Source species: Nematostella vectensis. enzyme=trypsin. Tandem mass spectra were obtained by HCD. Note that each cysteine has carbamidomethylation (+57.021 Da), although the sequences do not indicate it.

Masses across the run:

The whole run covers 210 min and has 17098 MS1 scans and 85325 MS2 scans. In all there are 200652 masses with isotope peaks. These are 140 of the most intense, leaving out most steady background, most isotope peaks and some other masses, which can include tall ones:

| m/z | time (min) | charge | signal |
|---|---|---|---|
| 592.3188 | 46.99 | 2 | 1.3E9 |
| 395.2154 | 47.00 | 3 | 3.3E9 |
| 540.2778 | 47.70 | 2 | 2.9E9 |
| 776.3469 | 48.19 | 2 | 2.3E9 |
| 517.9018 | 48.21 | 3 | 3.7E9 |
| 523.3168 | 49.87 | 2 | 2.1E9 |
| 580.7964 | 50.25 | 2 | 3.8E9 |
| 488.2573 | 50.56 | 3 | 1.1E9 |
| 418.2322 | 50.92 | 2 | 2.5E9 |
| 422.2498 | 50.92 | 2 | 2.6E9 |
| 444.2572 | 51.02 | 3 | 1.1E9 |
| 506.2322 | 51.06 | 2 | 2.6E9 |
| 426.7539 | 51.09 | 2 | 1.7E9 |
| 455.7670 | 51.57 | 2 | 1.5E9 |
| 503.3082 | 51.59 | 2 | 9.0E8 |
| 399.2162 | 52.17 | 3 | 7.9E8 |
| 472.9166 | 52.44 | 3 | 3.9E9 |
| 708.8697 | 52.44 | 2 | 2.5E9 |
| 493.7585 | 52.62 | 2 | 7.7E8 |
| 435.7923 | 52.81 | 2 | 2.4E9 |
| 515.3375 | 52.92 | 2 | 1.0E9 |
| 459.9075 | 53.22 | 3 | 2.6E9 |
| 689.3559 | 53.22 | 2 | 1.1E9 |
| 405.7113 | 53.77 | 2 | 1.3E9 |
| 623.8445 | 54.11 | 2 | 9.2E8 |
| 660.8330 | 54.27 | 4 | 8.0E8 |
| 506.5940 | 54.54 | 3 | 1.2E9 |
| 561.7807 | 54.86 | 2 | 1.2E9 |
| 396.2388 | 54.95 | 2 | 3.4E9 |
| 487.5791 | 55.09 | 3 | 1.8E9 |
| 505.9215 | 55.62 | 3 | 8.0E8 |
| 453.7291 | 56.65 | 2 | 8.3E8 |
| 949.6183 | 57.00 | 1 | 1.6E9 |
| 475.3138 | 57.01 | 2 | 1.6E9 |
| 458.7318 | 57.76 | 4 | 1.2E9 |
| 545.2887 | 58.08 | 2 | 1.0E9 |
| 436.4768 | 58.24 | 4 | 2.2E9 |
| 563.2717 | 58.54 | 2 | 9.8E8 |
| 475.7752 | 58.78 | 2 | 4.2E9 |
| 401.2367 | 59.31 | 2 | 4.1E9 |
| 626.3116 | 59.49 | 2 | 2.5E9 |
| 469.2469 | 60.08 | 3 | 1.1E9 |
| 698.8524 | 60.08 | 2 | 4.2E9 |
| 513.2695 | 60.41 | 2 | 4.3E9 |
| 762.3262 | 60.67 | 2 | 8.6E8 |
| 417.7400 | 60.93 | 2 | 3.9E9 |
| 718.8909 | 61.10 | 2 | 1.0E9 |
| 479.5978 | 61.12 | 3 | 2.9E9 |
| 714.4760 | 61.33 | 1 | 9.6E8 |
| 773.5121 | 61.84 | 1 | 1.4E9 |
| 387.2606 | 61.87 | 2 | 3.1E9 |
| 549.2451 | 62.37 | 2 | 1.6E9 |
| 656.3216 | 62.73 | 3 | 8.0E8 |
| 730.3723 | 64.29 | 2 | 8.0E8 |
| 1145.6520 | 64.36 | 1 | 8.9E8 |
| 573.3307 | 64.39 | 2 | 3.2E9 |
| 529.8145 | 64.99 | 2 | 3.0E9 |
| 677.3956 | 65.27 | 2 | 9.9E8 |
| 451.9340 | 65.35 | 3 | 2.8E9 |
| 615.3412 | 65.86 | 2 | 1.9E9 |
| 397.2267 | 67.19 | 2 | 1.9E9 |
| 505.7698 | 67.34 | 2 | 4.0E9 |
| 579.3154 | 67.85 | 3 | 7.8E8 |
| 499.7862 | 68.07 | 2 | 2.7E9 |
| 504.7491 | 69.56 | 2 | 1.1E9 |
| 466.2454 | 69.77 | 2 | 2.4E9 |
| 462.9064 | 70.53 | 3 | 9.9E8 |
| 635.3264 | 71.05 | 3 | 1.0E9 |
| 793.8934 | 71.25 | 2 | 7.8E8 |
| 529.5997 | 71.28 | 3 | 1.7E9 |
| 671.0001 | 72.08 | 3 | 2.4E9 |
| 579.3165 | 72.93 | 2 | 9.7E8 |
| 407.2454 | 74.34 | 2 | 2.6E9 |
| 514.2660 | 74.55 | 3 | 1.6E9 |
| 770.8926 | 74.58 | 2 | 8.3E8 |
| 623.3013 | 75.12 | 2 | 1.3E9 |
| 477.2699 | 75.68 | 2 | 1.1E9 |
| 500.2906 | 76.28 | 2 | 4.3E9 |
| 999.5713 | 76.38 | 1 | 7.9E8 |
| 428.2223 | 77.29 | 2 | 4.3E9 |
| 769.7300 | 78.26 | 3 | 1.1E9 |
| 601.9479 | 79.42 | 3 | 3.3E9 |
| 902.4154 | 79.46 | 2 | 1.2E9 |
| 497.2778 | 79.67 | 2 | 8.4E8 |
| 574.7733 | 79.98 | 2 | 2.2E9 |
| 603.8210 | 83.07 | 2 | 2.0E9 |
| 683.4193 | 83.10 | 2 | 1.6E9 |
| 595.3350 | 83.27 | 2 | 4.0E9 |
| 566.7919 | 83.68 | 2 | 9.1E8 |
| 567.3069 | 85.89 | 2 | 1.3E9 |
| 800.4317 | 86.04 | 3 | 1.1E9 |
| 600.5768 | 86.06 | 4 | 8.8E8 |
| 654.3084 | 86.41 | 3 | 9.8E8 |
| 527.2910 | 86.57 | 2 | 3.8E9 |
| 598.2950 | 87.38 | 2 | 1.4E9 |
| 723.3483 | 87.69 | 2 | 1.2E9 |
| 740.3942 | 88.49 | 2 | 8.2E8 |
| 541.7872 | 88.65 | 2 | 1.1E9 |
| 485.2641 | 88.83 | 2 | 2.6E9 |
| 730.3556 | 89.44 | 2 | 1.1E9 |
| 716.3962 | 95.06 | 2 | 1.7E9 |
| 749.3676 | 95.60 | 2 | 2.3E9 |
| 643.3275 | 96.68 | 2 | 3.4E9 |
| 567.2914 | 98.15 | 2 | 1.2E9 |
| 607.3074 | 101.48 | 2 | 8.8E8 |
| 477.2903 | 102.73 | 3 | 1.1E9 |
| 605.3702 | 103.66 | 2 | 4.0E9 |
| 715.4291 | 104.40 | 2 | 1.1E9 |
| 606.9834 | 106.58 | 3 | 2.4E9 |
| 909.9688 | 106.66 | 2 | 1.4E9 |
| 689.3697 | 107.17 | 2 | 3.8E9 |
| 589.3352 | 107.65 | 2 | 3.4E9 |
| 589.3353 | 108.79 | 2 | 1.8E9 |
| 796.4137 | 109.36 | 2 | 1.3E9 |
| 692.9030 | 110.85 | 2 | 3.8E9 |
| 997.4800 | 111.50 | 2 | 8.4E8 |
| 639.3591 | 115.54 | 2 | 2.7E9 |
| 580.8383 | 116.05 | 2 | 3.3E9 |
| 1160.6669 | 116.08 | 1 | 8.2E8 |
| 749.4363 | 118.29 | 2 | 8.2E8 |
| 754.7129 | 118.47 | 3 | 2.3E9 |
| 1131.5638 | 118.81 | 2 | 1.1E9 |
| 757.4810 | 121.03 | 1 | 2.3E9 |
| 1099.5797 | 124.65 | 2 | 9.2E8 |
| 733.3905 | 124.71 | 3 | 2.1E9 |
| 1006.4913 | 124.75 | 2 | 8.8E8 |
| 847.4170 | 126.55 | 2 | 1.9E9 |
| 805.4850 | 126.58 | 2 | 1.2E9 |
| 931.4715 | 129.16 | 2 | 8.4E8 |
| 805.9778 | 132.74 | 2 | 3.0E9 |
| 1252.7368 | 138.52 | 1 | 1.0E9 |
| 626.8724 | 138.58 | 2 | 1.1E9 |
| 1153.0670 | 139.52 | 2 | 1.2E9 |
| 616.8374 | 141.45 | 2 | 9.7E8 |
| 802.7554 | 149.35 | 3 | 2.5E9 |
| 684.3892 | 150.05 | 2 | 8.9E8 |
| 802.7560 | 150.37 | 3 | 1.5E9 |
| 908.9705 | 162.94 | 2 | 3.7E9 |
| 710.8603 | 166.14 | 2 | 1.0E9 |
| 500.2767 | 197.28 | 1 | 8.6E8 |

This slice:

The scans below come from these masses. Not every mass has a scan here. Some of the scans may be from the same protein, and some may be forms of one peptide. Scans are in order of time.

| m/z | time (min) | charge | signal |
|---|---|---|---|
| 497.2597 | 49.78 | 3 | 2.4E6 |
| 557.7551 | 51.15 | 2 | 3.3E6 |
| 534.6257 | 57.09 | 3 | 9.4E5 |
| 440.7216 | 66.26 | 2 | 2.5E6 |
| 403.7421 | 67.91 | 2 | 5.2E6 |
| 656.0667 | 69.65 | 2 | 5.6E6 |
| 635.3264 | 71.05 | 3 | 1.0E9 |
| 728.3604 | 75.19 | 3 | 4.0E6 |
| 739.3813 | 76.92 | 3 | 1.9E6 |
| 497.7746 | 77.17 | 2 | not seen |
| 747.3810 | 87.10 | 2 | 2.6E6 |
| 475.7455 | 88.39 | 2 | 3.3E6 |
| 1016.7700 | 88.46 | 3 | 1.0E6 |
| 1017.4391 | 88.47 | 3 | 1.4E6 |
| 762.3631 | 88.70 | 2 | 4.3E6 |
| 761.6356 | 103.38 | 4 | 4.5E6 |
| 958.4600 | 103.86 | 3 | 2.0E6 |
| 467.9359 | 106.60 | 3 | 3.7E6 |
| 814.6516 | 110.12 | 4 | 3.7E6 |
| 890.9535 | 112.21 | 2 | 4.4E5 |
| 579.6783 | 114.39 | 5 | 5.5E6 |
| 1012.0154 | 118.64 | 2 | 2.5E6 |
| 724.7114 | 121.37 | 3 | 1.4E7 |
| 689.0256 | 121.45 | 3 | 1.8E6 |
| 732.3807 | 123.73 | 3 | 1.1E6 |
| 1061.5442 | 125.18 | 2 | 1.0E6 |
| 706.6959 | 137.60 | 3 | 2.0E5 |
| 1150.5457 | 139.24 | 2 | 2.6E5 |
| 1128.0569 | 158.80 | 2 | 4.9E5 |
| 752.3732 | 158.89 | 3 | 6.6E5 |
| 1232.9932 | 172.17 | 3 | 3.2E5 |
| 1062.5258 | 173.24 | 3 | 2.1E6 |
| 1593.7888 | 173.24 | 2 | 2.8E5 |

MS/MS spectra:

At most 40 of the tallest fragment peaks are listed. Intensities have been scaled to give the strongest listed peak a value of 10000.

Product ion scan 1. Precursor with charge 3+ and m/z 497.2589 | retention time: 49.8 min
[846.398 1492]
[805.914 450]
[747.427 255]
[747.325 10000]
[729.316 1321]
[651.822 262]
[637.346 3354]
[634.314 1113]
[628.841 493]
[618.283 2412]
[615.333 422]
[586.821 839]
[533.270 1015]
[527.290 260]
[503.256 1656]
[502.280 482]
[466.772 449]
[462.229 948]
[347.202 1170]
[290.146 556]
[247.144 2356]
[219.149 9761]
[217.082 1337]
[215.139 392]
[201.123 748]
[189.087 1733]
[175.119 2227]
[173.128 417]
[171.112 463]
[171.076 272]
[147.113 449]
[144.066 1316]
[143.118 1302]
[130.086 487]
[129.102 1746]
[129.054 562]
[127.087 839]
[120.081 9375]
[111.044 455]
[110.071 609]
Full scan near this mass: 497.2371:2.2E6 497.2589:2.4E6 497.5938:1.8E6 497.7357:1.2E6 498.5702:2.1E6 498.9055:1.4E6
Best candidate: DTTTRPALTADTAR
Reliability: high
Other contenders: none
Protein: a variant or close relative of Choline/carnitine acyltransferase domain-containing protein (NEMVEDRAFT_v1g167183, A7S6T0)
Peaks accounted for: 175.119 (y(1)), 347.202 (y(3)), 462.229 (y(4)), 533.270 (y(5)), 634.314 (y(6)), 586.821 (y(11) 2+), 637.346 (y(12) 2+), 217.082 (b(2)), 527.290 (y(10)-H2O 2+), 628.841 (y(12)-NH3 2+), 189.087 (a(2))

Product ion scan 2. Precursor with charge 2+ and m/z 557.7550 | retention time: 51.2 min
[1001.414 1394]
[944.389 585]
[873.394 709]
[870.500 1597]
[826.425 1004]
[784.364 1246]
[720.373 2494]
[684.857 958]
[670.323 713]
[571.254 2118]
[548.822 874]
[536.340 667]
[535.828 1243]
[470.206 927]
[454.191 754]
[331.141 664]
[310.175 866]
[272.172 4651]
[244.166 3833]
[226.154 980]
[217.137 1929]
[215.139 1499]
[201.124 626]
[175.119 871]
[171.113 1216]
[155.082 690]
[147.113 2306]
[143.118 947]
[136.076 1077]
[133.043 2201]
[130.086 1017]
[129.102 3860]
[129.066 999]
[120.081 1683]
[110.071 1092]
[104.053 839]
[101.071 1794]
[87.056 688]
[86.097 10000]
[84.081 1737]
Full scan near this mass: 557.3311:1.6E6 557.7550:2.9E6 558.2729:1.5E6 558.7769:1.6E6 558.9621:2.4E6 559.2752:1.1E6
Best candidate: LGCNVTCYK
Reliability: high
Other contenders: none
Protein: Choline/carnitine acyltransferase domain-containing protein (NEMVEDRAFT_v1g167183, A7S6T0)
Peaks accounted for: 147.113 (y(1)), 310.175 (y(2)), 470.206 (y(3)), 571.254 (y(4)), 670.323 (y(5)), 784.364 (y(6)), 944.389 (y(7)), 1001.414 (y(8)), 171.113 (b(2)), 331.141 (b(3)), 129.102 (y(1)-H2O), 130.086 (y(1)-NH3), 143.118 (a(2)), 84.081 (Imm-K-NH3), 86.097 (Imm-L/I), 87.056 (Imm-N), 133.043 (Imm-C(cam)), 136.076 (Imm-Y)

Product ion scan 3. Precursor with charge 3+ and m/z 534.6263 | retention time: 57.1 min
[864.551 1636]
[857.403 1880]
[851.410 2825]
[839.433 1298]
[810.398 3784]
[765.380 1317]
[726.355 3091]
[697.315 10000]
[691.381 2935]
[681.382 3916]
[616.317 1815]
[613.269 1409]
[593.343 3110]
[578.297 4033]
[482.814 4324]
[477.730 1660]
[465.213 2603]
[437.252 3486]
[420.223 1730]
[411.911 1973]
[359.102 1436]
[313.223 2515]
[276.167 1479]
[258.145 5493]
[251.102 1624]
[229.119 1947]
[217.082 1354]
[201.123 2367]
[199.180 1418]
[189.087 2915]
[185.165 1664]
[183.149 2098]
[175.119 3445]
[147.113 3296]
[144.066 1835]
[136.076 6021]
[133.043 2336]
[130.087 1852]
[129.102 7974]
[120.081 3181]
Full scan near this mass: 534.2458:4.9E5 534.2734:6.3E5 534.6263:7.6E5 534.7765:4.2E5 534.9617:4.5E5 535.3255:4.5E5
Best candidate: KAIPLNENEGVYVR
Reliability: fairly high
Other contenders: none
Protein: Major vault protein (NEMVEDRAFT_v1g238247, A7RH80)
Peaks accounted for: 175.119 (y(1)), 437.252 (y(3)), 593.343 (y(5)), 313.223 (b(3)), 420.223 (y(3)-NH3), 136.076 (Imm-Y)

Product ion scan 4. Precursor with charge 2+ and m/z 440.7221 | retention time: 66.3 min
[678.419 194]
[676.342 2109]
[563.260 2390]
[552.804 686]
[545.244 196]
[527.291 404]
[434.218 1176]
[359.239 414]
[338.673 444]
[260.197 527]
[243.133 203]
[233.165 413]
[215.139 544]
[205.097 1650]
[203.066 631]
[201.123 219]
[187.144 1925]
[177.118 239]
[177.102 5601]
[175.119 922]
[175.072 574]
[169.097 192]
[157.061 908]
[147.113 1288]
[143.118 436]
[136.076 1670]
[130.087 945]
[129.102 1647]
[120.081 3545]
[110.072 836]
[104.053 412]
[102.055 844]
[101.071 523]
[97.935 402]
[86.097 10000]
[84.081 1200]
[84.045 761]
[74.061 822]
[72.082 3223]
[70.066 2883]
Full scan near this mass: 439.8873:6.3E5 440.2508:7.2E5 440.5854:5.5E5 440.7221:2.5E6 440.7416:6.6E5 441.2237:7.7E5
Best candidate: GFLECVR
Reliability: fairly high
Other contenders: none
Protein: Choline/carnitine acyltransferase domain-containing protein (NEMVEDRAFT_v1g167183, A7S6T0)
Peaks accounted for: 175.119 (y(1)), 434.218 (y(3)), 563.260 (y(4)), 676.342 (y(5)), 338.673 (y(5) 2+), 205.097 (b(2)), 545.244 (y(4)-H2O), 177.102 (a(2)), 215.139 (int LE-CO), 243.133 (int LE), 72.082 (Imm-V), 84.045 (Imm-E-H2O), 86.097 (Imm-L/I), 102.055 (Imm-E), 120.081 (Imm-F)

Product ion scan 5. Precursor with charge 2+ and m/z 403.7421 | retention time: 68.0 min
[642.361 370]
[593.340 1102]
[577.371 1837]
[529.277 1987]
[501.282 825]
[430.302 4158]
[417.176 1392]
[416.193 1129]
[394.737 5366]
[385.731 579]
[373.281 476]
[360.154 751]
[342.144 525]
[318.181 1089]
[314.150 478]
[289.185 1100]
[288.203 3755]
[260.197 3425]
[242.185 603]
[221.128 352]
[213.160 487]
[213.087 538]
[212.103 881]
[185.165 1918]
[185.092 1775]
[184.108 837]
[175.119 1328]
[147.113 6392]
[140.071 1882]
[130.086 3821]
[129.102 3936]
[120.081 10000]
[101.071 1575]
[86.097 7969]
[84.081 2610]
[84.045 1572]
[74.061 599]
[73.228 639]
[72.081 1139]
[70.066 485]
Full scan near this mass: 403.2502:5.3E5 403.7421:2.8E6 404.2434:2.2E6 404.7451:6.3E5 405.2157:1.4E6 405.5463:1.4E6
Best candidate: QTFGLLK
Reliability: high
Other contenders: none
Protein: palmitoyl-protein hydrolase (NEMVEDRAFT_v1g230518, A7SM87)
Peaks accounted for: 147.113 (y(1)), 260.197 (y(2)), 373.281 (y(3)), 430.302 (y(4)), 577.371 (y(5)), 289.185 (y(5) 2+), 129.102 (y(1)-H2O), 130.086 (y(1)-NH3), 242.185 (y(2)-H2O), 212.103 (b(2)-H2O), 213.087 (b(2)-NH3), 360.154 (b(3)-NH3), 416.193 (b(4)-H2O), 417.176 (b(4)-NH3), 529.277 (b(5)-H2O), 642.361 (b(6)-H2O), 101.071 (a(1)), 394.737 (precursor-H2O 2+), 318.181 (int FGL), 74.061 (Imm-T), 84.045 (Imm-Q-NH3), 84.081 (Imm-K-NH3), 86.097 (Imm-L/I), 120.081 (Imm-F)

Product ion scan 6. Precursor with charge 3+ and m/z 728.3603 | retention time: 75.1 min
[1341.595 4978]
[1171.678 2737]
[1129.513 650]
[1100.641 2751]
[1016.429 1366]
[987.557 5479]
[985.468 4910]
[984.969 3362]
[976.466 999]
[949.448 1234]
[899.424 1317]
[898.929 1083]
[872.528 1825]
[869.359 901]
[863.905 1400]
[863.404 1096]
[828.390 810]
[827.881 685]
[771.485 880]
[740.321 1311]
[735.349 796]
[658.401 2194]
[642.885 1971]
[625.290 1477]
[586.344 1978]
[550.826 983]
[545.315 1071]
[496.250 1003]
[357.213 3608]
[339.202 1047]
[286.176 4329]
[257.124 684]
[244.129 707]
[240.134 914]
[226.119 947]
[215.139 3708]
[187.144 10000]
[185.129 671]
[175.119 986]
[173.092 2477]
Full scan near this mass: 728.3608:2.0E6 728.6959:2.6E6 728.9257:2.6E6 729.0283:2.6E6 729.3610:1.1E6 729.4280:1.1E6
Best candidate: TIATAAGQKPDIFEDEAYSR
Reliability: high
Other contenders: none
Protein: Choline/carnitine acyltransferase domain-containing protein (NEMVEDRAFT_v1g167183, A7S6T0)
Peaks accounted for: 175.119 (y(1)), 496.250 (y(4)), 625.290 (y(5)), 740.321 (y(6)), 869.359 (y(7)), 1016.429 (y(8)), 1129.513 (y(9)), 1341.595 (y(11)), 735.349 (y(12) 2+), 827.881 (y(14) 2+), 863.404 (y(15) 2+), 898.929 (y(16) 2+), 949.448 (y(17) 2+), 984.969 (y(18) 2+), 215.139 (b(2)), 286.176 (b(3)), 976.466 (y(18)-NH3 2+), 187.144 (a(2)), 173.092 (int AT), 185.129 (int IA), 226.119 (int ATA-H2O), 244.129 (int ATA), 257.124 (int AGQ), 357.213 (int IATA), 828.390 (y(14) 2+ iso1), 863.905 (y(15) 2+ iso1), 899.424 (y(16) 2+ iso1), 985.468 (y(18) 2+ iso1)

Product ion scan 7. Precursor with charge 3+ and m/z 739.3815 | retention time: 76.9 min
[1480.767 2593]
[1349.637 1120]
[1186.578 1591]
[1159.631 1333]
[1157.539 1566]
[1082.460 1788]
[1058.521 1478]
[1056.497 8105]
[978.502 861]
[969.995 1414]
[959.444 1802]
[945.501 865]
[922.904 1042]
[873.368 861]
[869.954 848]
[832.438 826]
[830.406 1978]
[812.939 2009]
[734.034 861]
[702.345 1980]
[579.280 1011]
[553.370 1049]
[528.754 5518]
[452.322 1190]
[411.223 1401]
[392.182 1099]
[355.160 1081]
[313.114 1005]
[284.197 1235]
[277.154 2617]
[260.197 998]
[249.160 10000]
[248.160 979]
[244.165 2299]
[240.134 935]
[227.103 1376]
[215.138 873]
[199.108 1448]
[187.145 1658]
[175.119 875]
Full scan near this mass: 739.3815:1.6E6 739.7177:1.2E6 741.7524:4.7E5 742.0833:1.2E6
Best candidate: YLDSQKPLLTPEQYQYTK picked at isotope +1
Reliability: high
Other contenders: none
Protein: Choline/carnitine acyltransferase domain-containing protein (NEMVEDRAFT_v1g167183, A7S6T0)
Peaks accounted for: 248.160 (y(2)), 411.223 (y(3)), 702.345 (y(5)), 830.406 (y(6)), 959.444 (y(7)), 1056.497 (y(8)), 528.754 (y(8) 2+), 1157.539 (y(9)), 579.280 (y(9) 2+), 1480.767 (y(12)), 969.995 (y(16) 2+), 277.154 (b(2)), 392.182 (b(3)), 945.501 (b(8)), 1159.631 (b(10)), 249.160 (a(2)), 187.145 (int LT-CO), 199.108 (int TP), 215.138 (int LT), 227.103 (int PE), 355.160 (int PEQ), 452.322 (int KPLL)

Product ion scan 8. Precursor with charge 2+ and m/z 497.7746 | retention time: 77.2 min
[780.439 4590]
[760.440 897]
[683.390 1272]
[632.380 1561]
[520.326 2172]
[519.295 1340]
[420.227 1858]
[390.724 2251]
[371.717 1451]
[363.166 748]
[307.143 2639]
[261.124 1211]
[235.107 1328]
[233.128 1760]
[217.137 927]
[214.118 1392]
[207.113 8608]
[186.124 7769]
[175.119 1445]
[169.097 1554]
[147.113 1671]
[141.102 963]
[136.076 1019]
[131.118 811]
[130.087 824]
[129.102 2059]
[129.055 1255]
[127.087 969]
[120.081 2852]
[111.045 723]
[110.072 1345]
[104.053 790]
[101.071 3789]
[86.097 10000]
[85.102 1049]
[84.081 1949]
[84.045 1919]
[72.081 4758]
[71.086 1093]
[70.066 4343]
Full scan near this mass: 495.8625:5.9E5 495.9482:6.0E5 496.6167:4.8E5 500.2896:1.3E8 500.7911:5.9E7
Best candidate: SFQLVICK
Reliability: high
Other contenders: none
Protein: Choline/carnitine acyltransferase domain-containing protein (NEMVEDRAFT_v1g167183, A7S6T0)
Peaks accounted for: 147.113 (y(1)), 307.143 (y(2)), 420.227 (y(3)), 519.295 (y(4)), 632.380 (y(5)), 760.440 (y(6)), 235.107 (b(2)), 363.166 (b(3)), 129.102 (y(1)-H2O), 130.087 (y(1)-NH3), 207.113 (a(2)), 72.081 (Imm-V), 84.045 (Imm-Q-NH3), 84.081 (Imm-K-NH3), 86.097 (Imm-L/I), 101.071 (Imm-Q), 120.081 (Imm-F)

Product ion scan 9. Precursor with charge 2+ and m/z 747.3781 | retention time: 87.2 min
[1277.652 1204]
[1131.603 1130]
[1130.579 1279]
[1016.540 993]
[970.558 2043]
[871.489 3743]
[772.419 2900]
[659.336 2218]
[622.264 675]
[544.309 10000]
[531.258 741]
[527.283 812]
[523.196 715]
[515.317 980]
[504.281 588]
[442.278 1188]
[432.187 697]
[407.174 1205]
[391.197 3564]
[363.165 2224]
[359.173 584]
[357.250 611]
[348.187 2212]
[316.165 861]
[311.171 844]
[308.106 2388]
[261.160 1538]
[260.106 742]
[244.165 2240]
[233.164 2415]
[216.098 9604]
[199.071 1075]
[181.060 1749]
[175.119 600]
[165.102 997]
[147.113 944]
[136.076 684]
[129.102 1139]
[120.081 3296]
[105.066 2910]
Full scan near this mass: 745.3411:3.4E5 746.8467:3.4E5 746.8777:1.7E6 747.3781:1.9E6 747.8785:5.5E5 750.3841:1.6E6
Best candidate: SQFCVVLDPVNSK picked at isotope +1
Reliability: high
Other contenders: none
Protein: Major vault protein (NEMVEDRAFT_v1g238247, A7RH80)
Peaks accounted for: 147.113 (y(1)), 348.187 (y(3)), 544.309 (y(5)), 659.336 (y(6)), 772.419 (y(7)), 871.489 (y(8)), 970.558 (y(9)), 1130.579 (y(10)), 1277.652 (y(11)), 216.098 (b(2)), 363.165 (b(3)), 523.196 (b(4)), 622.264 (b(5)), 129.102 (y(1)-H2O), 527.283 (y(5)-NH3), 199.071 (b(2)-NH3), 260.106 (int CV), 308.106 (int FC), 311.171 (int PVN), 359.173 (int CVV), 407.174 (int FCV), 120.081 (Imm-F)

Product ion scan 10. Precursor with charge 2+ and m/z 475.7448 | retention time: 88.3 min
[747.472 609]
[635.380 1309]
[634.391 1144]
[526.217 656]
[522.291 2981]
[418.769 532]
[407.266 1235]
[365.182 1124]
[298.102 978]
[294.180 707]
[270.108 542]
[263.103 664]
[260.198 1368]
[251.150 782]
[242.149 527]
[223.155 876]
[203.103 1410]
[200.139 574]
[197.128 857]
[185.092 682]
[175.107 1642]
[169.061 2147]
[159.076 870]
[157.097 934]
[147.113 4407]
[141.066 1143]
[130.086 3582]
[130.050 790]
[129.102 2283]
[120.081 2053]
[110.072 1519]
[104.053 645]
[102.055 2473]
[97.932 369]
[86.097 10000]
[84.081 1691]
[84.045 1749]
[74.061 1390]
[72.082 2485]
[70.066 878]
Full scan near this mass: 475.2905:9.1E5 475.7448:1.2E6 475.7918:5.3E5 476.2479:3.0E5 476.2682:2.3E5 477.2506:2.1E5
Best candidate: EGELDFLK
Reliability: high
Other contenders: none
Protein: Major vault protein (NEMVEDRAFT_v1g238247, A7RH80)
Peaks accounted for: 147.113 (y(1)), 260.198 (y(2)), 407.266 (y(3)), 522.291 (y(4)), 635.380 (y(5)), 129.102 (y(1)-H2O), 130.086 (y(1)-NH3), 169.061 (b(2)-H2O), 298.102 (b(3)-H2O), 526.217 (b(5)-H2O), 102.055 (a(1)), 159.076 (a(2)), 263.103 (int DF), 84.045 (Imm-E-H2O), 84.081 (Imm-K-NH3), 86.097 (Imm-L/I), 120.081 (Imm-F)

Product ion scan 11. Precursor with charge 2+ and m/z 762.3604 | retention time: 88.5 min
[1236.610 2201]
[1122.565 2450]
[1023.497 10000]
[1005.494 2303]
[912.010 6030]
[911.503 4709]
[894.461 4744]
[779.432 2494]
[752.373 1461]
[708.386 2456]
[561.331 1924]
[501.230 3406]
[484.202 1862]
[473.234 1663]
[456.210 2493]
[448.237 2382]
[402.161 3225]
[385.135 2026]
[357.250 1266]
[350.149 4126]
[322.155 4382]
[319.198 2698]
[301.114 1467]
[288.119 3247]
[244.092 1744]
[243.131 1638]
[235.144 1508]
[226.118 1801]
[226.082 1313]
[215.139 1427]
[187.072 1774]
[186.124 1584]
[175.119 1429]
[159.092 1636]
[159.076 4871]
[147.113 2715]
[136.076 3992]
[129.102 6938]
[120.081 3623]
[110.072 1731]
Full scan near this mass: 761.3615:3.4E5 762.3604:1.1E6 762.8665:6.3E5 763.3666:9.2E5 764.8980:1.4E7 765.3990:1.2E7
Best candidate: TGENVEDAFLETAK
Reliability: fairly high
Other contenders: none
Protein: Ras-related protein Rab-14 (NEMVEDRAFT_v1g164354, A7RZ04)
Peaks accounted for: 147.113 (y(1)), 319.198 (y(3)), 448.237 (y(4)), 561.331 (y(5)), 708.386 (y(6)), 779.432 (y(7)), 894.461 (y(8)), 1023.497 (y(9)), 1122.565 (y(10)), 1236.610 (y(11)), 159.076 (b(2)), 288.119 (b(3)), 402.161 (b(4)), 501.230 (b(5)), 129.102 (y(1)-H2O), 1005.494 (y(9)-H2O), 385.135 (b(4)-NH3), 484.202 (b(5)-NH3), 473.234 (a(5)), 187.072 (int GE), 215.139 (int LE-CO), 226.082 (int EN-H2O), 243.131 (int LE), 244.092 (int EN), 301.114 (int GEN), 120.081 (Imm-F)

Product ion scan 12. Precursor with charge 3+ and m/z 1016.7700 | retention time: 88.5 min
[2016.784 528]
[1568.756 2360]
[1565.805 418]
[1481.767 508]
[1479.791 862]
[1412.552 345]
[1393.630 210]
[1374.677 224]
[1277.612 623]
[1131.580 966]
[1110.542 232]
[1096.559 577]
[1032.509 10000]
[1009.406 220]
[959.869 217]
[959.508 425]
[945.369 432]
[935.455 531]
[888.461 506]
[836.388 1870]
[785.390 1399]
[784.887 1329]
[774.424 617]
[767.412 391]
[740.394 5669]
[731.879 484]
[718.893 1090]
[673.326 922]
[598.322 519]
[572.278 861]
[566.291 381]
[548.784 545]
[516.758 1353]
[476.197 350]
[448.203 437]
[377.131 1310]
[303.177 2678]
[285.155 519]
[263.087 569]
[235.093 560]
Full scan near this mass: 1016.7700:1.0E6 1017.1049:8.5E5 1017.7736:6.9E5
Best candidate: MMNVENNDVHQCSDGWVPVYTGPDQR
Reliability: fairly high
Other contenders: none
Protein: Cytosolic Fe-S cluster assembly factor NUBP2 homolog (v1g229988, A7SE07)
Peaks accounted for: 303.177 (y(2)), 572.278 (y(5)), 673.326 (y(6)), 836.388 (y(7)), 935.455 (y(8)), 1032.509 (y(9)), 516.758 (y(9) 2+), 1131.580 (y(10)), 566.291 (y(10) 2+), 1374.677 (y(12)), 263.087 (b(2)), 377.131 (b(3)), 476.197 (b(4)), 2016.784 (b(17)), 235.093 (a(2)), 448.203 (a(4))

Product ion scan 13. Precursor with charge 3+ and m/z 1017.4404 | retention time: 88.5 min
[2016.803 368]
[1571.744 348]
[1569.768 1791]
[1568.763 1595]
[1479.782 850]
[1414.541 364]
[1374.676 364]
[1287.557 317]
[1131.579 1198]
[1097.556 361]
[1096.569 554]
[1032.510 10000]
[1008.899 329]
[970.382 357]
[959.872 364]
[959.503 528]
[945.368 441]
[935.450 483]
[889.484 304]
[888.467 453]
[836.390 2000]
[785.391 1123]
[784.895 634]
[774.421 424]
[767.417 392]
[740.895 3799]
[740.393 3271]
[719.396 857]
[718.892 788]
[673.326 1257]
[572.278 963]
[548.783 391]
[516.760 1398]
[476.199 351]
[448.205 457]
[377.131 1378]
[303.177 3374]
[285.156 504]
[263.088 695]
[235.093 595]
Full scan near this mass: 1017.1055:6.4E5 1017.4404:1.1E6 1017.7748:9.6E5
Best candidate: MMNVENNDVHQCSDGWVPVYTGPDQR picked at isotope +2
Reliability: fairly high
Other contenders: none
Protein: Cytosolic Fe-S cluster assembly factor NUBP2 homolog (v1g229988, A7SE07)
Peaks accounted for: 303.177 (y(2)), 572.278 (y(5)), 673.326 (y(6)), 836.390 (y(7)), 935.450 (y(8)), 1032.510 (y(9)), 516.760 (y(9) 2+), 1131.579 (y(10)), 1374.676 (y(12)), 263.088 (b(2)), 377.131 (b(3)), 476.199 (b(4)), 2016.803 (b(17)), 1008.899 (b(17) 2+), 235.093 (a(2)), 448.205 (a(4))

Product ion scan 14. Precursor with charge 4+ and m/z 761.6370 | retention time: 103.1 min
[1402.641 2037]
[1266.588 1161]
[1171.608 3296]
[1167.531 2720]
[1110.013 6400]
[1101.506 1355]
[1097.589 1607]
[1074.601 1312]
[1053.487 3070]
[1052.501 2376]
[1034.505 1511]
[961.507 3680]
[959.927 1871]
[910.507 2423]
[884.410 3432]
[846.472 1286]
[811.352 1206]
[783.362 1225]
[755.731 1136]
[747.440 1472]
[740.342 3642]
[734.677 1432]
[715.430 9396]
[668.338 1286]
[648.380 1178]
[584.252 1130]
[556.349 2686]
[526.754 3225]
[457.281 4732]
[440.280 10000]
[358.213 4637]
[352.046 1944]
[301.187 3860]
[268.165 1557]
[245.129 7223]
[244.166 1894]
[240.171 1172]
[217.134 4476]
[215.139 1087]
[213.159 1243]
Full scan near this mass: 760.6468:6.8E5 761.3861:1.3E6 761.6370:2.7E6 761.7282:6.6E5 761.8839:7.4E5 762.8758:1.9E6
Best candidate: GPLPFIVVPPGHYCVIENPATDTHEPGK picked at isotope +2
Reliability: fairly high
Other contenders: none
Protein: Major vault protein (NEMVEDRAFT_v1g238247, A7RH80)
Peaks accounted for: 301.187 (y(3)), 668.338 (y(6)), 783.362 (y(7)), 884.410 (y(8)), 1052.501 (y(10)), 526.754 (y(10) 2+), 1110.013 (y(20) 2+), 740.342 (y(20) 3+), 268.165 (b(3)), 1101.506 (y(20)-NH3 2+), 240.171 (a(3)), 358.213 (int LPF), 457.281 (int PFIV), 556.349 (int PFIVV)

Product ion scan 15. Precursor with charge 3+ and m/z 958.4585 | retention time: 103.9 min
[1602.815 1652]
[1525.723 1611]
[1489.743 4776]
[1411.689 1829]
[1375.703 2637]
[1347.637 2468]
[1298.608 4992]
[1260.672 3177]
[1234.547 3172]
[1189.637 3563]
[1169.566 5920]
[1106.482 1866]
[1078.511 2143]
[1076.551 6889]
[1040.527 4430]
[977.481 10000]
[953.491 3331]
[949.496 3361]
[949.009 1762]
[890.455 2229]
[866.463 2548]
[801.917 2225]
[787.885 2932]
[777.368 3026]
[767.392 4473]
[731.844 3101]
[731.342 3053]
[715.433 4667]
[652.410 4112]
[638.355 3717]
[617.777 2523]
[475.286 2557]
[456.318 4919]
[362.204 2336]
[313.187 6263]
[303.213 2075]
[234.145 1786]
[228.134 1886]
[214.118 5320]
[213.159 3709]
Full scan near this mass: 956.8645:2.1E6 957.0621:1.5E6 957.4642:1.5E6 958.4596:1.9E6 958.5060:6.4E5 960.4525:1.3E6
Best candidate: no reliable match

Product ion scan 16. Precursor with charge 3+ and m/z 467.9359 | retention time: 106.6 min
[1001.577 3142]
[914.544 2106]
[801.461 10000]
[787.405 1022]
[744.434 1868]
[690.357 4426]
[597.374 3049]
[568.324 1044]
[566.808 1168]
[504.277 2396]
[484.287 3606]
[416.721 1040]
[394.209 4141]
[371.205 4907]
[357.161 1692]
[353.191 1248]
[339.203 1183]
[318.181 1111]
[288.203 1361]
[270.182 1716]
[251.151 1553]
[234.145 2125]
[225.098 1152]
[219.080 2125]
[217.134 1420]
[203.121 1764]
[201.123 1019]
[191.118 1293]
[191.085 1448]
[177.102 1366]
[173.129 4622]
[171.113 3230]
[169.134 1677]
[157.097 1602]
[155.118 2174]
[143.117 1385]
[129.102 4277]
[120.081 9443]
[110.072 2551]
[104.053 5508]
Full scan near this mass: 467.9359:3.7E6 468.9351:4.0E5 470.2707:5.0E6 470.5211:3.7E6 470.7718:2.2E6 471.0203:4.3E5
Best candidate: LGVMSIGFLLHSK
Reliability: high
Other contenders: none
Protein: Cytosolic Fe-S cluster assembly factor NUBP2 homolog (v1g229988, A7SE07)
Peaks accounted for: 234.145 (y(2)), 371.205 (y(3)), 484.287 (y(4)), 597.374 (y(5)), 744.434 (y(6)), 801.461 (y(7)), 914.544 (y(8)), 1001.577 (y(9)), 566.808 (y(10) 2+), 171.113 (b(2)), 270.182 (b(3)), 129.102 (y(1)-H2O), 353.191 (y(3)-H2O), 177.102 (y(3)-H2O 2+), 143.117 (a(2)), 157.097 (int GV), 173.129 (int SI-CO), 191.085 (int MS-CO), 201.123 (int SI), 219.080 (int MS), 225.098 (int HS), 251.151 (int LH), 318.181 (int IGF), 104.053 (Imm-M), 110.072 (Imm-H), 120.081 (Imm-F)

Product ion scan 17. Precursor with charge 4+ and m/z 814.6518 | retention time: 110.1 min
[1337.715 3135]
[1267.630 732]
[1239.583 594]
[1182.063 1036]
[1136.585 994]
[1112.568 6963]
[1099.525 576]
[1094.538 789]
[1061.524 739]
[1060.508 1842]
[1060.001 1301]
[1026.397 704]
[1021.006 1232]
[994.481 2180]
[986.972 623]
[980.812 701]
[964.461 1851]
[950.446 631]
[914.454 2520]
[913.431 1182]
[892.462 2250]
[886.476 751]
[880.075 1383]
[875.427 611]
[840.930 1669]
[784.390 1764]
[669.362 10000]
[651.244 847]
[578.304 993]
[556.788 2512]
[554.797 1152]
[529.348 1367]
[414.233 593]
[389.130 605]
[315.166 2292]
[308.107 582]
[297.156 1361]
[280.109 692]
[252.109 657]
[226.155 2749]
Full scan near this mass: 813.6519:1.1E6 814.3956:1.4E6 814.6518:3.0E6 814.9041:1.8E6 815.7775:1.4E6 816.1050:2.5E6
Best candidate: NSIVLNHNPFMCFIDDPKPEQNDQLIR picked at isotope +1
Reliability: fairly high
Other contenders: none
Protein: Choline/carnitine acyltransferase domain-containing protein (NEMVEDRAFT_v1g167183, A7S6T0)
Peaks accounted for: 529.348 (y(4)), 886.476 (y(7)), 1112.568 (y(9)), 556.788 (y(9) 2+), 1337.715 (y(11)), 669.362 (y(11) 2+), 784.390 (y(13) 2+), 840.930 (y(14) 2+), 994.481 (y(16) 2+), 1060.001 (y(17) 2+), 1182.063 (y(19) 2+), 980.812 (y(24) 3+), 315.166 (b(3)), 414.233 (b(4)), 892.462 (b(8)), 1136.585 (b(10)), 1267.630 (b(11)), 297.156 (b(3)-H2O), 226.155 (int PK), 252.109 (int NH), 280.109 (int CF-CO), 308.107 (int CF), 1060.508 (y(17) 2+ iso1)

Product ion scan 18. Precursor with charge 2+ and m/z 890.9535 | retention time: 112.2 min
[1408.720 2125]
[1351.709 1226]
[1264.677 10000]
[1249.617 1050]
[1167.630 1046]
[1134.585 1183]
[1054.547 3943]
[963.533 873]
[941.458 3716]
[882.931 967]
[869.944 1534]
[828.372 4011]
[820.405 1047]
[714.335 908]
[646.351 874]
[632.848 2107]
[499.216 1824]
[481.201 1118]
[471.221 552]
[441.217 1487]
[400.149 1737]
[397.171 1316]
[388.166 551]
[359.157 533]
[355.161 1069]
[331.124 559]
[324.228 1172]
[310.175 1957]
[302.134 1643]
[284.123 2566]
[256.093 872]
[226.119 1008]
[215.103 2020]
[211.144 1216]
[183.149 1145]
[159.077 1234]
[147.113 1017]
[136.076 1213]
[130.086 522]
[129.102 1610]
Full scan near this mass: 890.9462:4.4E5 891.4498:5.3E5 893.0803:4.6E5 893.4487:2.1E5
Best candidate: VDSAGSPILLNCLMYK
Reliability: high
Other contenders: none
Protein: dolichyl-diphosphooligosaccharide--protein glycotransferase (NEMVEDRAFT_v1g238356, A7RHR8)
Peaks accounted for: 147.113 (y(1)), 310.175 (y(2)), 441.217 (y(3)), 714.335 (y(5)), 828.372 (y(6)), 941.458 (y(7)), 1054.547 (y(8)), 1167.630 (y(9)), 1264.677 (y(10)), 632.848 (y(10) 2+), 1351.709 (y(11)), 1408.720 (y(12)), 215.103 (b(2)), 302.134 (b(3)), 129.102 (y(1)-H2O), 130.086 (y(1)-NH3), 284.123 (b(3)-H2O), 355.161 (b(4)-H2O), 499.216 (b(6)-H2O), 159.077 (int SA), 183.149 (int PI-CO), 211.144 (int PI), 324.228 (int PIL), 331.124 (int DSAG), 388.166 (int LNC), 136.076 (Imm-Y)

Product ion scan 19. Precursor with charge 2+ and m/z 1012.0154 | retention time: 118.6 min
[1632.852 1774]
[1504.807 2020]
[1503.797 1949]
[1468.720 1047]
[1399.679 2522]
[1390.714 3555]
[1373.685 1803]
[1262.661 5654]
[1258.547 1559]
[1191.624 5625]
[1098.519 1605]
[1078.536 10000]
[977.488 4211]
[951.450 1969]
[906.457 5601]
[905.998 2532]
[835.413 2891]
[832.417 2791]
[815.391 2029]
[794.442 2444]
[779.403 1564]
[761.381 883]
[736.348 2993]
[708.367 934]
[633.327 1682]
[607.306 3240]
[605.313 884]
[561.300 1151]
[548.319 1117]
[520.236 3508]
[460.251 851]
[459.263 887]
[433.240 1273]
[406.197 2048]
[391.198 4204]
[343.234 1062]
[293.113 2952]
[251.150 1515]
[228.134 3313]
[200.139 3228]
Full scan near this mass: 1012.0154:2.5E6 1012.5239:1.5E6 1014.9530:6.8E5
Best candidate: NLYELQAITAAVESSGQTK
Reliability: fairly high
Other contenders: none
Protein: Major vault protein (NEMVEDRAFT_v1g238247, A7RH80)
Peaks accounted for: 433.240 (y(4)), 607.306 (y(6)), 736.348 (y(7)), 835.413 (y(8)), 906.457 (y(9)), 977.488 (y(10)), 1078.536 (y(11)), 1191.624 (y(12)), 1262.661 (y(13)), 1390.714 (y(14)), 1632.852 (y(16)), 228.134 (b(2)), 391.198 (b(3)), 520.236 (b(4)), 633.327 (b(5)), 761.381 (b(6)), 832.417 (b(7)), 1373.685 (y(14)-NH3), 815.391 (b(7)-NH3), 200.139 (a(2)), 293.113 (int YE), 406.197 (int LYE)

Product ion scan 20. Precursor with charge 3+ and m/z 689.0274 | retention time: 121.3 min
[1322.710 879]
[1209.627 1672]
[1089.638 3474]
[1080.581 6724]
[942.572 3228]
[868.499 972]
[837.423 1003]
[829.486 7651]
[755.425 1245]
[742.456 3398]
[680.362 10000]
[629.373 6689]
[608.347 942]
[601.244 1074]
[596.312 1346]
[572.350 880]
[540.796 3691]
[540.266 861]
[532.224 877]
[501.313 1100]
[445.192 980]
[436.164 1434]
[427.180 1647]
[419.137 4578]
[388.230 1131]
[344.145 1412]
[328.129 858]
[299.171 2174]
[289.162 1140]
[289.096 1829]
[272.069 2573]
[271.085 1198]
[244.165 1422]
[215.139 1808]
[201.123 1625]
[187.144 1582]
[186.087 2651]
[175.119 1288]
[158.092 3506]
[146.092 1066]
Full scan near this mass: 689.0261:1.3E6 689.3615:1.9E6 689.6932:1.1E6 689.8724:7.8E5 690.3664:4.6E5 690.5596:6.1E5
Best candidate: NALDDLTLEPDIFHLNPK
Reliability: high
Other contenders: none
Protein: Choline/carnitine acyltransferase domain-containing protein (NEMVEDRAFT_v1g167183, A7S6T0)
Peaks accounted for: 244.165 (y(2)), 608.347 (y(5)), 755.425 (y(6)), 868.499 (y(7)), 1080.581 (y(9)), 540.796 (y(9) 2+), 1209.627 (y(10)), 1322.710 (y(11)), 186.087 (b(2)), 299.171 (b(3)), 596.312 (y(10)-H2O 2+), 158.092 (a(2)), 344.145 (int LDD), 445.192 (int DDLT)

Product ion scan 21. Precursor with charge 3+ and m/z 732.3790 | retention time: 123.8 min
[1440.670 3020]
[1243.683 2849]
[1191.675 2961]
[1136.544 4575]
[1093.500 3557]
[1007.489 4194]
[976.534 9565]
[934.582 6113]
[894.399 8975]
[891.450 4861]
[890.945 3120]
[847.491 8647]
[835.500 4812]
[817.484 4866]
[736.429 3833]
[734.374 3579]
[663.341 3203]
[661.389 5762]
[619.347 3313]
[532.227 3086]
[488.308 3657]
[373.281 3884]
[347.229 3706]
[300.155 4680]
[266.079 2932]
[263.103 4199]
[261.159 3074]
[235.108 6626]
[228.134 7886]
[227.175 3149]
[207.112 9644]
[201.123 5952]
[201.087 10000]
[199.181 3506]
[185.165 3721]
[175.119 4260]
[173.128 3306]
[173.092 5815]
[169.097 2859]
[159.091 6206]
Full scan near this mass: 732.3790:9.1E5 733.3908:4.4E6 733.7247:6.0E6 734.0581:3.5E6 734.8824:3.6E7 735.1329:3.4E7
Best candidate: SFSDLLSNSPAVESVNSIVTK picked at isotope +1
Reliability: fairly high
Other contenders: none
Protein: Cytosolic Fe-S cluster assembly factor NUBP2 homolog (v1g229988, A7SE07)
Peaks accounted for: 347.229 (y(3)), 661.389 (y(6)), 847.491 (y(8)), 976.534 (y(9)), 1243.683 (y(12)), 235.108 (b(2)), 663.341 (b(6)), 207.112 (a(2)), 300.155 (int AVE)

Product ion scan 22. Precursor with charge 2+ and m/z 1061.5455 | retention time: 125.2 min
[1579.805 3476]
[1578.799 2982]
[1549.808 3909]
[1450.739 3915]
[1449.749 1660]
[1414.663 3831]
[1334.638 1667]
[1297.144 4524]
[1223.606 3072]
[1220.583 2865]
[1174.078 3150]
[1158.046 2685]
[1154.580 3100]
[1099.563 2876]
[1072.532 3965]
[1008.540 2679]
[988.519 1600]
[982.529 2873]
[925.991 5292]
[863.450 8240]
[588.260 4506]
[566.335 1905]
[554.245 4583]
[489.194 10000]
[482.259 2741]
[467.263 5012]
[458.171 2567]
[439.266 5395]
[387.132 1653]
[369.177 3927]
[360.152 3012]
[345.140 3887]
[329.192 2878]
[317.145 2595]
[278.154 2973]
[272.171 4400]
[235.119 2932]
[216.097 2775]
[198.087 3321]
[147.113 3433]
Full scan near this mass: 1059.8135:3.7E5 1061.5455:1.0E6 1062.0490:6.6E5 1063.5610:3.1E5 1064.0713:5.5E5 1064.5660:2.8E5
Best candidate: (carb)-DIPILLGHGNADPLVDYEK
Reliability: fairly high
Other contenders: none
Protein: palmitoyl-protein hydrolase (NEMVEDRAFT_v1g230518, A7SM87)
Peaks accounted for: 147.113 (y(1)), 554.245 (y(4)), 863.450 (y(7)), 1220.583 (y(11)), 1414.663 (y(13)), 925.991 (y(17) 2+), 982.529 (y(18) 2+), 369.177 (b(3)), 482.259 (b(4))

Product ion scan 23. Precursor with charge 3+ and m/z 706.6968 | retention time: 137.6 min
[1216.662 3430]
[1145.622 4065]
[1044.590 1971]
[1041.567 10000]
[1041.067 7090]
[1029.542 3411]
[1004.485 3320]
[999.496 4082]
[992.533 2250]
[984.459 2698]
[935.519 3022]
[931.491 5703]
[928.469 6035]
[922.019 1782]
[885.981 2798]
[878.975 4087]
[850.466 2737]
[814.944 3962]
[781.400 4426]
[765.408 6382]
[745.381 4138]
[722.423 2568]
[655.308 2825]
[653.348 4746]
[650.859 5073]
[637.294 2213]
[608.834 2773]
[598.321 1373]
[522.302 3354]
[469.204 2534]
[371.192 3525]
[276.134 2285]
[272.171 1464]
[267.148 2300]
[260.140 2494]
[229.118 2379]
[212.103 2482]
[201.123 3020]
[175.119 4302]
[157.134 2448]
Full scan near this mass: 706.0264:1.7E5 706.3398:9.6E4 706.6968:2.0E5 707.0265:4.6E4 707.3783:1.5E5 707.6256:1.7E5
Best candidate: KVSPDAFMQLAFQMAIYR picked at isotope +2
Reliability: high
Other contenders: none
Protein: Choline/carnitine acyltransferase domain-containing protein (NEMVEDRAFT_v1g167183, A7S6T0)
Peaks accounted for: 175.119 (y(1)), 522.302 (y(4)), 653.348 (y(5)), 781.400 (y(6)), 928.469 (y(7)), 999.496 (y(8)), 598.321 (b(6)), 745.381 (b(7)), 1004.485 (b(9))

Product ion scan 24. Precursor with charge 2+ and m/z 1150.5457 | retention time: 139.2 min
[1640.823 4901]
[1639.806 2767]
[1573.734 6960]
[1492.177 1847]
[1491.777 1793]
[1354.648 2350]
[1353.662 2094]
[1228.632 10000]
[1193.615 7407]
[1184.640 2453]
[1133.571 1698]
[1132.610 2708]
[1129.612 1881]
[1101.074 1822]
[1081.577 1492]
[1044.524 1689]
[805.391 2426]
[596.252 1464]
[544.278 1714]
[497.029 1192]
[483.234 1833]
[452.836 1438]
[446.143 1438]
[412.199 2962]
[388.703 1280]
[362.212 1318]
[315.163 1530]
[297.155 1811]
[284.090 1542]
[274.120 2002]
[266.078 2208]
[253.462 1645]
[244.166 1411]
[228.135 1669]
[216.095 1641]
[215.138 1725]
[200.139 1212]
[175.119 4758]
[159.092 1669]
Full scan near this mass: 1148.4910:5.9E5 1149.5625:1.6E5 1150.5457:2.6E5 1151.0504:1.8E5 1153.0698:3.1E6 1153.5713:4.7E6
Best candidate: unassigned

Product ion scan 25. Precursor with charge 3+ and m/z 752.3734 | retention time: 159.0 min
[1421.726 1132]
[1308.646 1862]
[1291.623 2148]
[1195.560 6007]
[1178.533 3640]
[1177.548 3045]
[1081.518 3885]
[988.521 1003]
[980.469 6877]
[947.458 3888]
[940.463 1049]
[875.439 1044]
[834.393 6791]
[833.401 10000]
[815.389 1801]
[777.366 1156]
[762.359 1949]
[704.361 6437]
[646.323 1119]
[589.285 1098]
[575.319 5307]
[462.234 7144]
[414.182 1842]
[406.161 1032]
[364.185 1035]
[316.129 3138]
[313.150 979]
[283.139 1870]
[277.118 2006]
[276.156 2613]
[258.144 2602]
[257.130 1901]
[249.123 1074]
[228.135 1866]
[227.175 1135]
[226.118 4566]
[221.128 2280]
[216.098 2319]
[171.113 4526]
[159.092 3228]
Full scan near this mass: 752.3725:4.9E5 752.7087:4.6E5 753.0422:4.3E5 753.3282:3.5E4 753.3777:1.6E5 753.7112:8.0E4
Best candidate: AVMGPQSYLLNTFEELWEK
Reliability: high
Other contenders: none
Protein: Major vault protein (NEMVEDRAFT_v1g238247, A7RH80)
Peaks accounted for: 276.156 (y(2)), 462.234 (y(3)), 575.319 (y(4)), 704.361 (y(5)), 833.401 (y(6)), 980.469 (y(7)), 1081.518 (y(8)), 1195.560 (y(9)), 1308.646 (y(10)), 1421.726 (y(11)), 171.113 (b(2)), 947.458 (b(9)), 258.144 (y(2)-H2O), 815.389 (y(6)-H2O), 1177.548 (y(9)-H2O), 1178.533 (y(9)-NH3), 589.285 (y(9)-H2O 2+), 1291.623 (y(10)-NH3), 940.463 (y(15)-NH3 2+), 216.098 (int QS), 221.128 (int TF-CO), 226.118 (int PQ), 227.175 (int LL), 228.135 (int LN), 249.123 (int TF), 277.118 (int FE), 283.139 (int GPQ), 313.150 (int PQS), 316.129 (int WE), 364.185 (int SYL), 406.161 (int FEE), 414.182 (int MGPQ), 159.092 (Imm-W)

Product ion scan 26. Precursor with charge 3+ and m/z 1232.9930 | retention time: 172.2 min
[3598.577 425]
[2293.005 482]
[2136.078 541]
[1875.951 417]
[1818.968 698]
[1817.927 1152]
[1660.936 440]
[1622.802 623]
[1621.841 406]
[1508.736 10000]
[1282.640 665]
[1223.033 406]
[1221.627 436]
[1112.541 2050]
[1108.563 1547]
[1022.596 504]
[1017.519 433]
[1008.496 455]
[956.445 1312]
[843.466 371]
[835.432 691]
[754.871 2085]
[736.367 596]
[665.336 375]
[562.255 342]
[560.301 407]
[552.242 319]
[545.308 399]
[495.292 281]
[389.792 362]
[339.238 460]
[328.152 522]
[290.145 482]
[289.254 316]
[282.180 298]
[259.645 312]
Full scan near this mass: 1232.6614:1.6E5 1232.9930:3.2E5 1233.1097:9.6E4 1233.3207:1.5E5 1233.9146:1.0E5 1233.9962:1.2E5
Best candidate: IYLSTSTLSSPAILLGGFGPVIPEGLGVGYAIFDDR picked at isotope +1
Reliability: fairly high
Other contenders: none
Protein: Choline/carnitine acyltransferase domain-containing protein (NEMVEDRAFT_v1g167183, A7S6T0)
Peaks accounted for: 290.145 (y(2)), 552.242 (y(4)), 665.336 (y(5)), 736.367 (y(6)), 956.445 (y(8)), 1112.541 (y(10)), 1282.640 (y(12)), 1508.736 (y(14)), 754.871 (y(14) 2+), 1621.841 (y(15)), 1817.927 (y(17)), 2136.078 (y(21)), 1221.627 (b(12)), 560.301 (b(5)-H2O), 282.180 (int PAI)

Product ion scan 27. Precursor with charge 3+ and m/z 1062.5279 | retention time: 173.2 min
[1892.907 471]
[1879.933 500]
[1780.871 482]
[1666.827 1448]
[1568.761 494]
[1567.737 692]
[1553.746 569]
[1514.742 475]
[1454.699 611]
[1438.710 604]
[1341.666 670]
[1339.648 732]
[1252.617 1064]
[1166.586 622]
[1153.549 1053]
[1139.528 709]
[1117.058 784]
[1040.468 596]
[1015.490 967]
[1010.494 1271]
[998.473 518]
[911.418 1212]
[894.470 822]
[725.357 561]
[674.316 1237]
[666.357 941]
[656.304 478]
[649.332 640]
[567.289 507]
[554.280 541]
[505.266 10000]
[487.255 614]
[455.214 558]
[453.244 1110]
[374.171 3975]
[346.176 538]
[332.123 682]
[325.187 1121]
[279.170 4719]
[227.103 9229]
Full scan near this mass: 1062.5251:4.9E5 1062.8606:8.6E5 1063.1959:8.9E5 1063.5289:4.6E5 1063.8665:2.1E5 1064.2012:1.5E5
Best candidate: DSFPNIQNVLDSVLEGENRPIEDVPEFI
Reliability: low
Other contenders: none
Protein: Glycogenin-1 (NEMVEDRAFT_v1g128989, A7SRP7), if the peptide is right
Peaks accounted for: 279.170 (y(2)), 505.266 (y(4)), 1514.742 (y(13)), 674.316 (b(6)), 1015.490 (b(9)), 487.255 (y(4)-H2O), 332.123 (b(3)-H2O), 656.304 (b(6)-H2O), 325.187 (int PNI), 374.171 (int PEF), 453.244 (int PNIQ), 455.214 (int PIED), 554.280 (int PIEDV), 567.289 (int PNIQN), 666.357 (int PNIQNV)

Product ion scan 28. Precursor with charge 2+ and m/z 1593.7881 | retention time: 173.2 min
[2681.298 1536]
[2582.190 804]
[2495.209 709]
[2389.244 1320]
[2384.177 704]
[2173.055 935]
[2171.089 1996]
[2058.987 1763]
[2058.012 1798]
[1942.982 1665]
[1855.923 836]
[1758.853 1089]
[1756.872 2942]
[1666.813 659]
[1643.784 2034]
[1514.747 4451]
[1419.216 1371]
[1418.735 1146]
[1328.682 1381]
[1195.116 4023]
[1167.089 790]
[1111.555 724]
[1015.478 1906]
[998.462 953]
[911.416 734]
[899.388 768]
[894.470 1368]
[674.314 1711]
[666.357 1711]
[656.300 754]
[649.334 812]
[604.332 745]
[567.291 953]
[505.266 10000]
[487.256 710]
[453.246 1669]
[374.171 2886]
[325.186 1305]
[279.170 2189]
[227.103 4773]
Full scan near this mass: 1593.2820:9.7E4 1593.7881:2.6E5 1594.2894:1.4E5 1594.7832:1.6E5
Best candidate: DSFPNIQNVLDSVLEGENRPIEDVPEFI picked at isotope +1
Reliability: high
Other contenders: none
Protein: Glycogenin-1 (NEMVEDRAFT_v1g128989, A7SRP7)
Peaks accounted for: 279.170 (y(2)), 505.266 (y(4)), 604.332 (y(5)), 1328.682 (y(11)), 1514.747 (y(13)), 1643.784 (y(14)), 1756.872 (y(15)), 1855.923 (y(16)), 1942.982 (y(17)), 2058.012 (y(18)), 2171.089 (y(19)), 2384.177 (y(21)), 1418.735 (y(25) 2+), 674.314 (b(6)), 1015.478 (b(9)), 2681.298 (b(24)), 487.256 (y(4)-H2O), 2495.209 (y(22)-NH3), 656.300 (b(6)-H2O), 899.388 (b(8)-NH3), 998.462 (b(9)-NH3), 1111.555 (b(10)-NH3), 227.103 (int PE), 325.186 (int PNI), 374.171 (int PEF), 453.246 (int PNIQ), 567.291 (int PNIQN), 666.357 (int PNIQNV)

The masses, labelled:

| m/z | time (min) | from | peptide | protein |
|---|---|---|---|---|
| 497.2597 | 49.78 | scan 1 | DTTTRPALTADTAR | a variant or close relative of Choline/carnitine acyltransferase domain-containing protein (A7S6T0) |
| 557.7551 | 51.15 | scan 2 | LGCNVTCYK | Choline/carnitine acyltransferase domain-containing protein (A7S6T0) |
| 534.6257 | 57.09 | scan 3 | KAIPLNENEGVYVR | Major vault protein (A7RH80) |
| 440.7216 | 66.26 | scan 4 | GFLECVR | Choline/carnitine acyltransferase domain-containing protein (A7S6T0) |
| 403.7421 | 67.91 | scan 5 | QTFGLLK | palmitoyl-protein hydrolase (A7SM87) |
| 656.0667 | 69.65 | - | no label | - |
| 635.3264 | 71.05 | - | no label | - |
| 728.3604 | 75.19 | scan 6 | TIATAAGQKPDIFEDEAYSR | Choline/carnitine acyltransferase domain-containing protein (A7S6T0) |
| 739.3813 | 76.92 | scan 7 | YLDSQKPLLTPEQYQYTK picked at isotope +1 | Choline/carnitine acyltransferase domain-containing protein (A7S6T0) |
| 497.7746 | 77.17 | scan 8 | SFQLVICK | Choline/carnitine acyltransferase domain-containing protein (A7S6T0) |
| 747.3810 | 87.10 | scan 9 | SQFCVVLDPVNSK picked at isotope +1 | Major vault protein (A7RH80) |
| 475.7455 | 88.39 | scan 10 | EGELDFLK | Major vault protein (A7RH80) |
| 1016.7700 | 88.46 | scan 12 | MMNVENNDVHQCSDGWVPVYTGPDQR | v1g229988 |
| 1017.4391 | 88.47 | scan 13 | MMNVENNDVHQCSDGWVPVYTGPDQR picked at isotope +2 | v1g229988 |
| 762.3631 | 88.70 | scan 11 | TGENVEDAFLETAK | Ras-related protein Rab-14 (A7RZ04) |
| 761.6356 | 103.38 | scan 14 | GPLPFIVVPPGHYCVIENPATDTHEPGK picked at isotope +2 | Major vault protein (A7RH80) |
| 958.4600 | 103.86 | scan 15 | no label | - |
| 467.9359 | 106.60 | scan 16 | LGVMSIGFLLHSK | v1g229988 |
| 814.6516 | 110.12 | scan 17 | NSIVLNHNPFMCFIDDPKPEQNDQLIR picked at isotope +1 | Choline/carnitine acyltransferase domain-containing protein (A7S6T0) |
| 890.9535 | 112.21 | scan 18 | VDSAGSPILLNCLMYK | dolichyl-diphosphooligosaccharide--protein glycotransferase (A7RHR8) |
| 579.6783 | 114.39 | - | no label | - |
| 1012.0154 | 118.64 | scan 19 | NLYELQAITAAVESSGQTK | Major vault protein (A7RH80) |
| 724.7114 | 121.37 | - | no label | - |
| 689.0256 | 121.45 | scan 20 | NALDDLTLEPDIFHLNPK | Choline/carnitine acyltransferase domain-containing protein (A7S6T0) |
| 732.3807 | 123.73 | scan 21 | SFSDLLSNSPAVESVNSIVTK picked at isotope +1 | v1g229988 |
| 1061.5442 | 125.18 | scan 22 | (carb)-DIPILLGHGNADPLVDYEK | palmitoyl-protein hydrolase (A7SM87) |
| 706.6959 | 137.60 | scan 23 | KVSPDAFMQLAFQMAIYR picked at isotope +2 | Choline/carnitine acyltransferase domain-containing protein (A7S6T0) |
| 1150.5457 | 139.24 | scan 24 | no label | - |
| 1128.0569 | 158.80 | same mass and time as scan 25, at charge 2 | AVMGPQSYLLNTFEELWEK | Major vault protein (A7RH80) |
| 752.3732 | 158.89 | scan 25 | AVMGPQSYLLNTFEELWEK | Major vault protein (A7RH80) |
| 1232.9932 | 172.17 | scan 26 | IYLSTSTLSSPAILLGGFGPVIPEGLGVGYAIFDDR picked at isotope +1 | Choline/carnitine acyltransferase domain-containing protein (A7S6T0) |
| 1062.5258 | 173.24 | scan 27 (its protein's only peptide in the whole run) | DSFPNIQNVLDSVLEGENRPIEDVPEFI (uncertain) | Glycogenin-1 (A7SRP7), if the peptide is right (rests on one peptide) |
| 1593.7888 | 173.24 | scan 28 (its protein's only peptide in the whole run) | DSFPNIQNVLDSVLEGENRPIEDVPEFI picked at isotope +1 | Glycogenin-1 (A7SRP7) (rests on one peptide) |

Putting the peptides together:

- Scans 1, 2, 4, 6, 7, 8, 17, 20, 23 and 26: 10 peptides of Choline/carnitine acyltransferase domain-containing protein (NEMVEDRAFT_v1g167183, A7S6T0) or of its close relatives.
- Scans 3, 9, 10, 14, 19 and 25: 6 peptides of Major vault protein (NEMVEDRAFT_v1g238247, A7RH80). These scans cover residues 43-70, 291-303, 391-404, 413-431, 773-791 and 835-842 of its 979 residues.
- Scans 5 and 22: 2 peptides of palmitoyl-protein hydrolase (NEMVEDRAFT_v1g230518, A7SM87). These scans cover residues 153-171 and 175-181 of its 218 residues.
- Scans 12, 13, 16 and 21: 3 peptides of Cytosolic Fe-S cluster assembly factor NUBP2 homolog (v1g229988, A7SE07). These scans cover residues 60-98 and 240-260 of its 270 residues.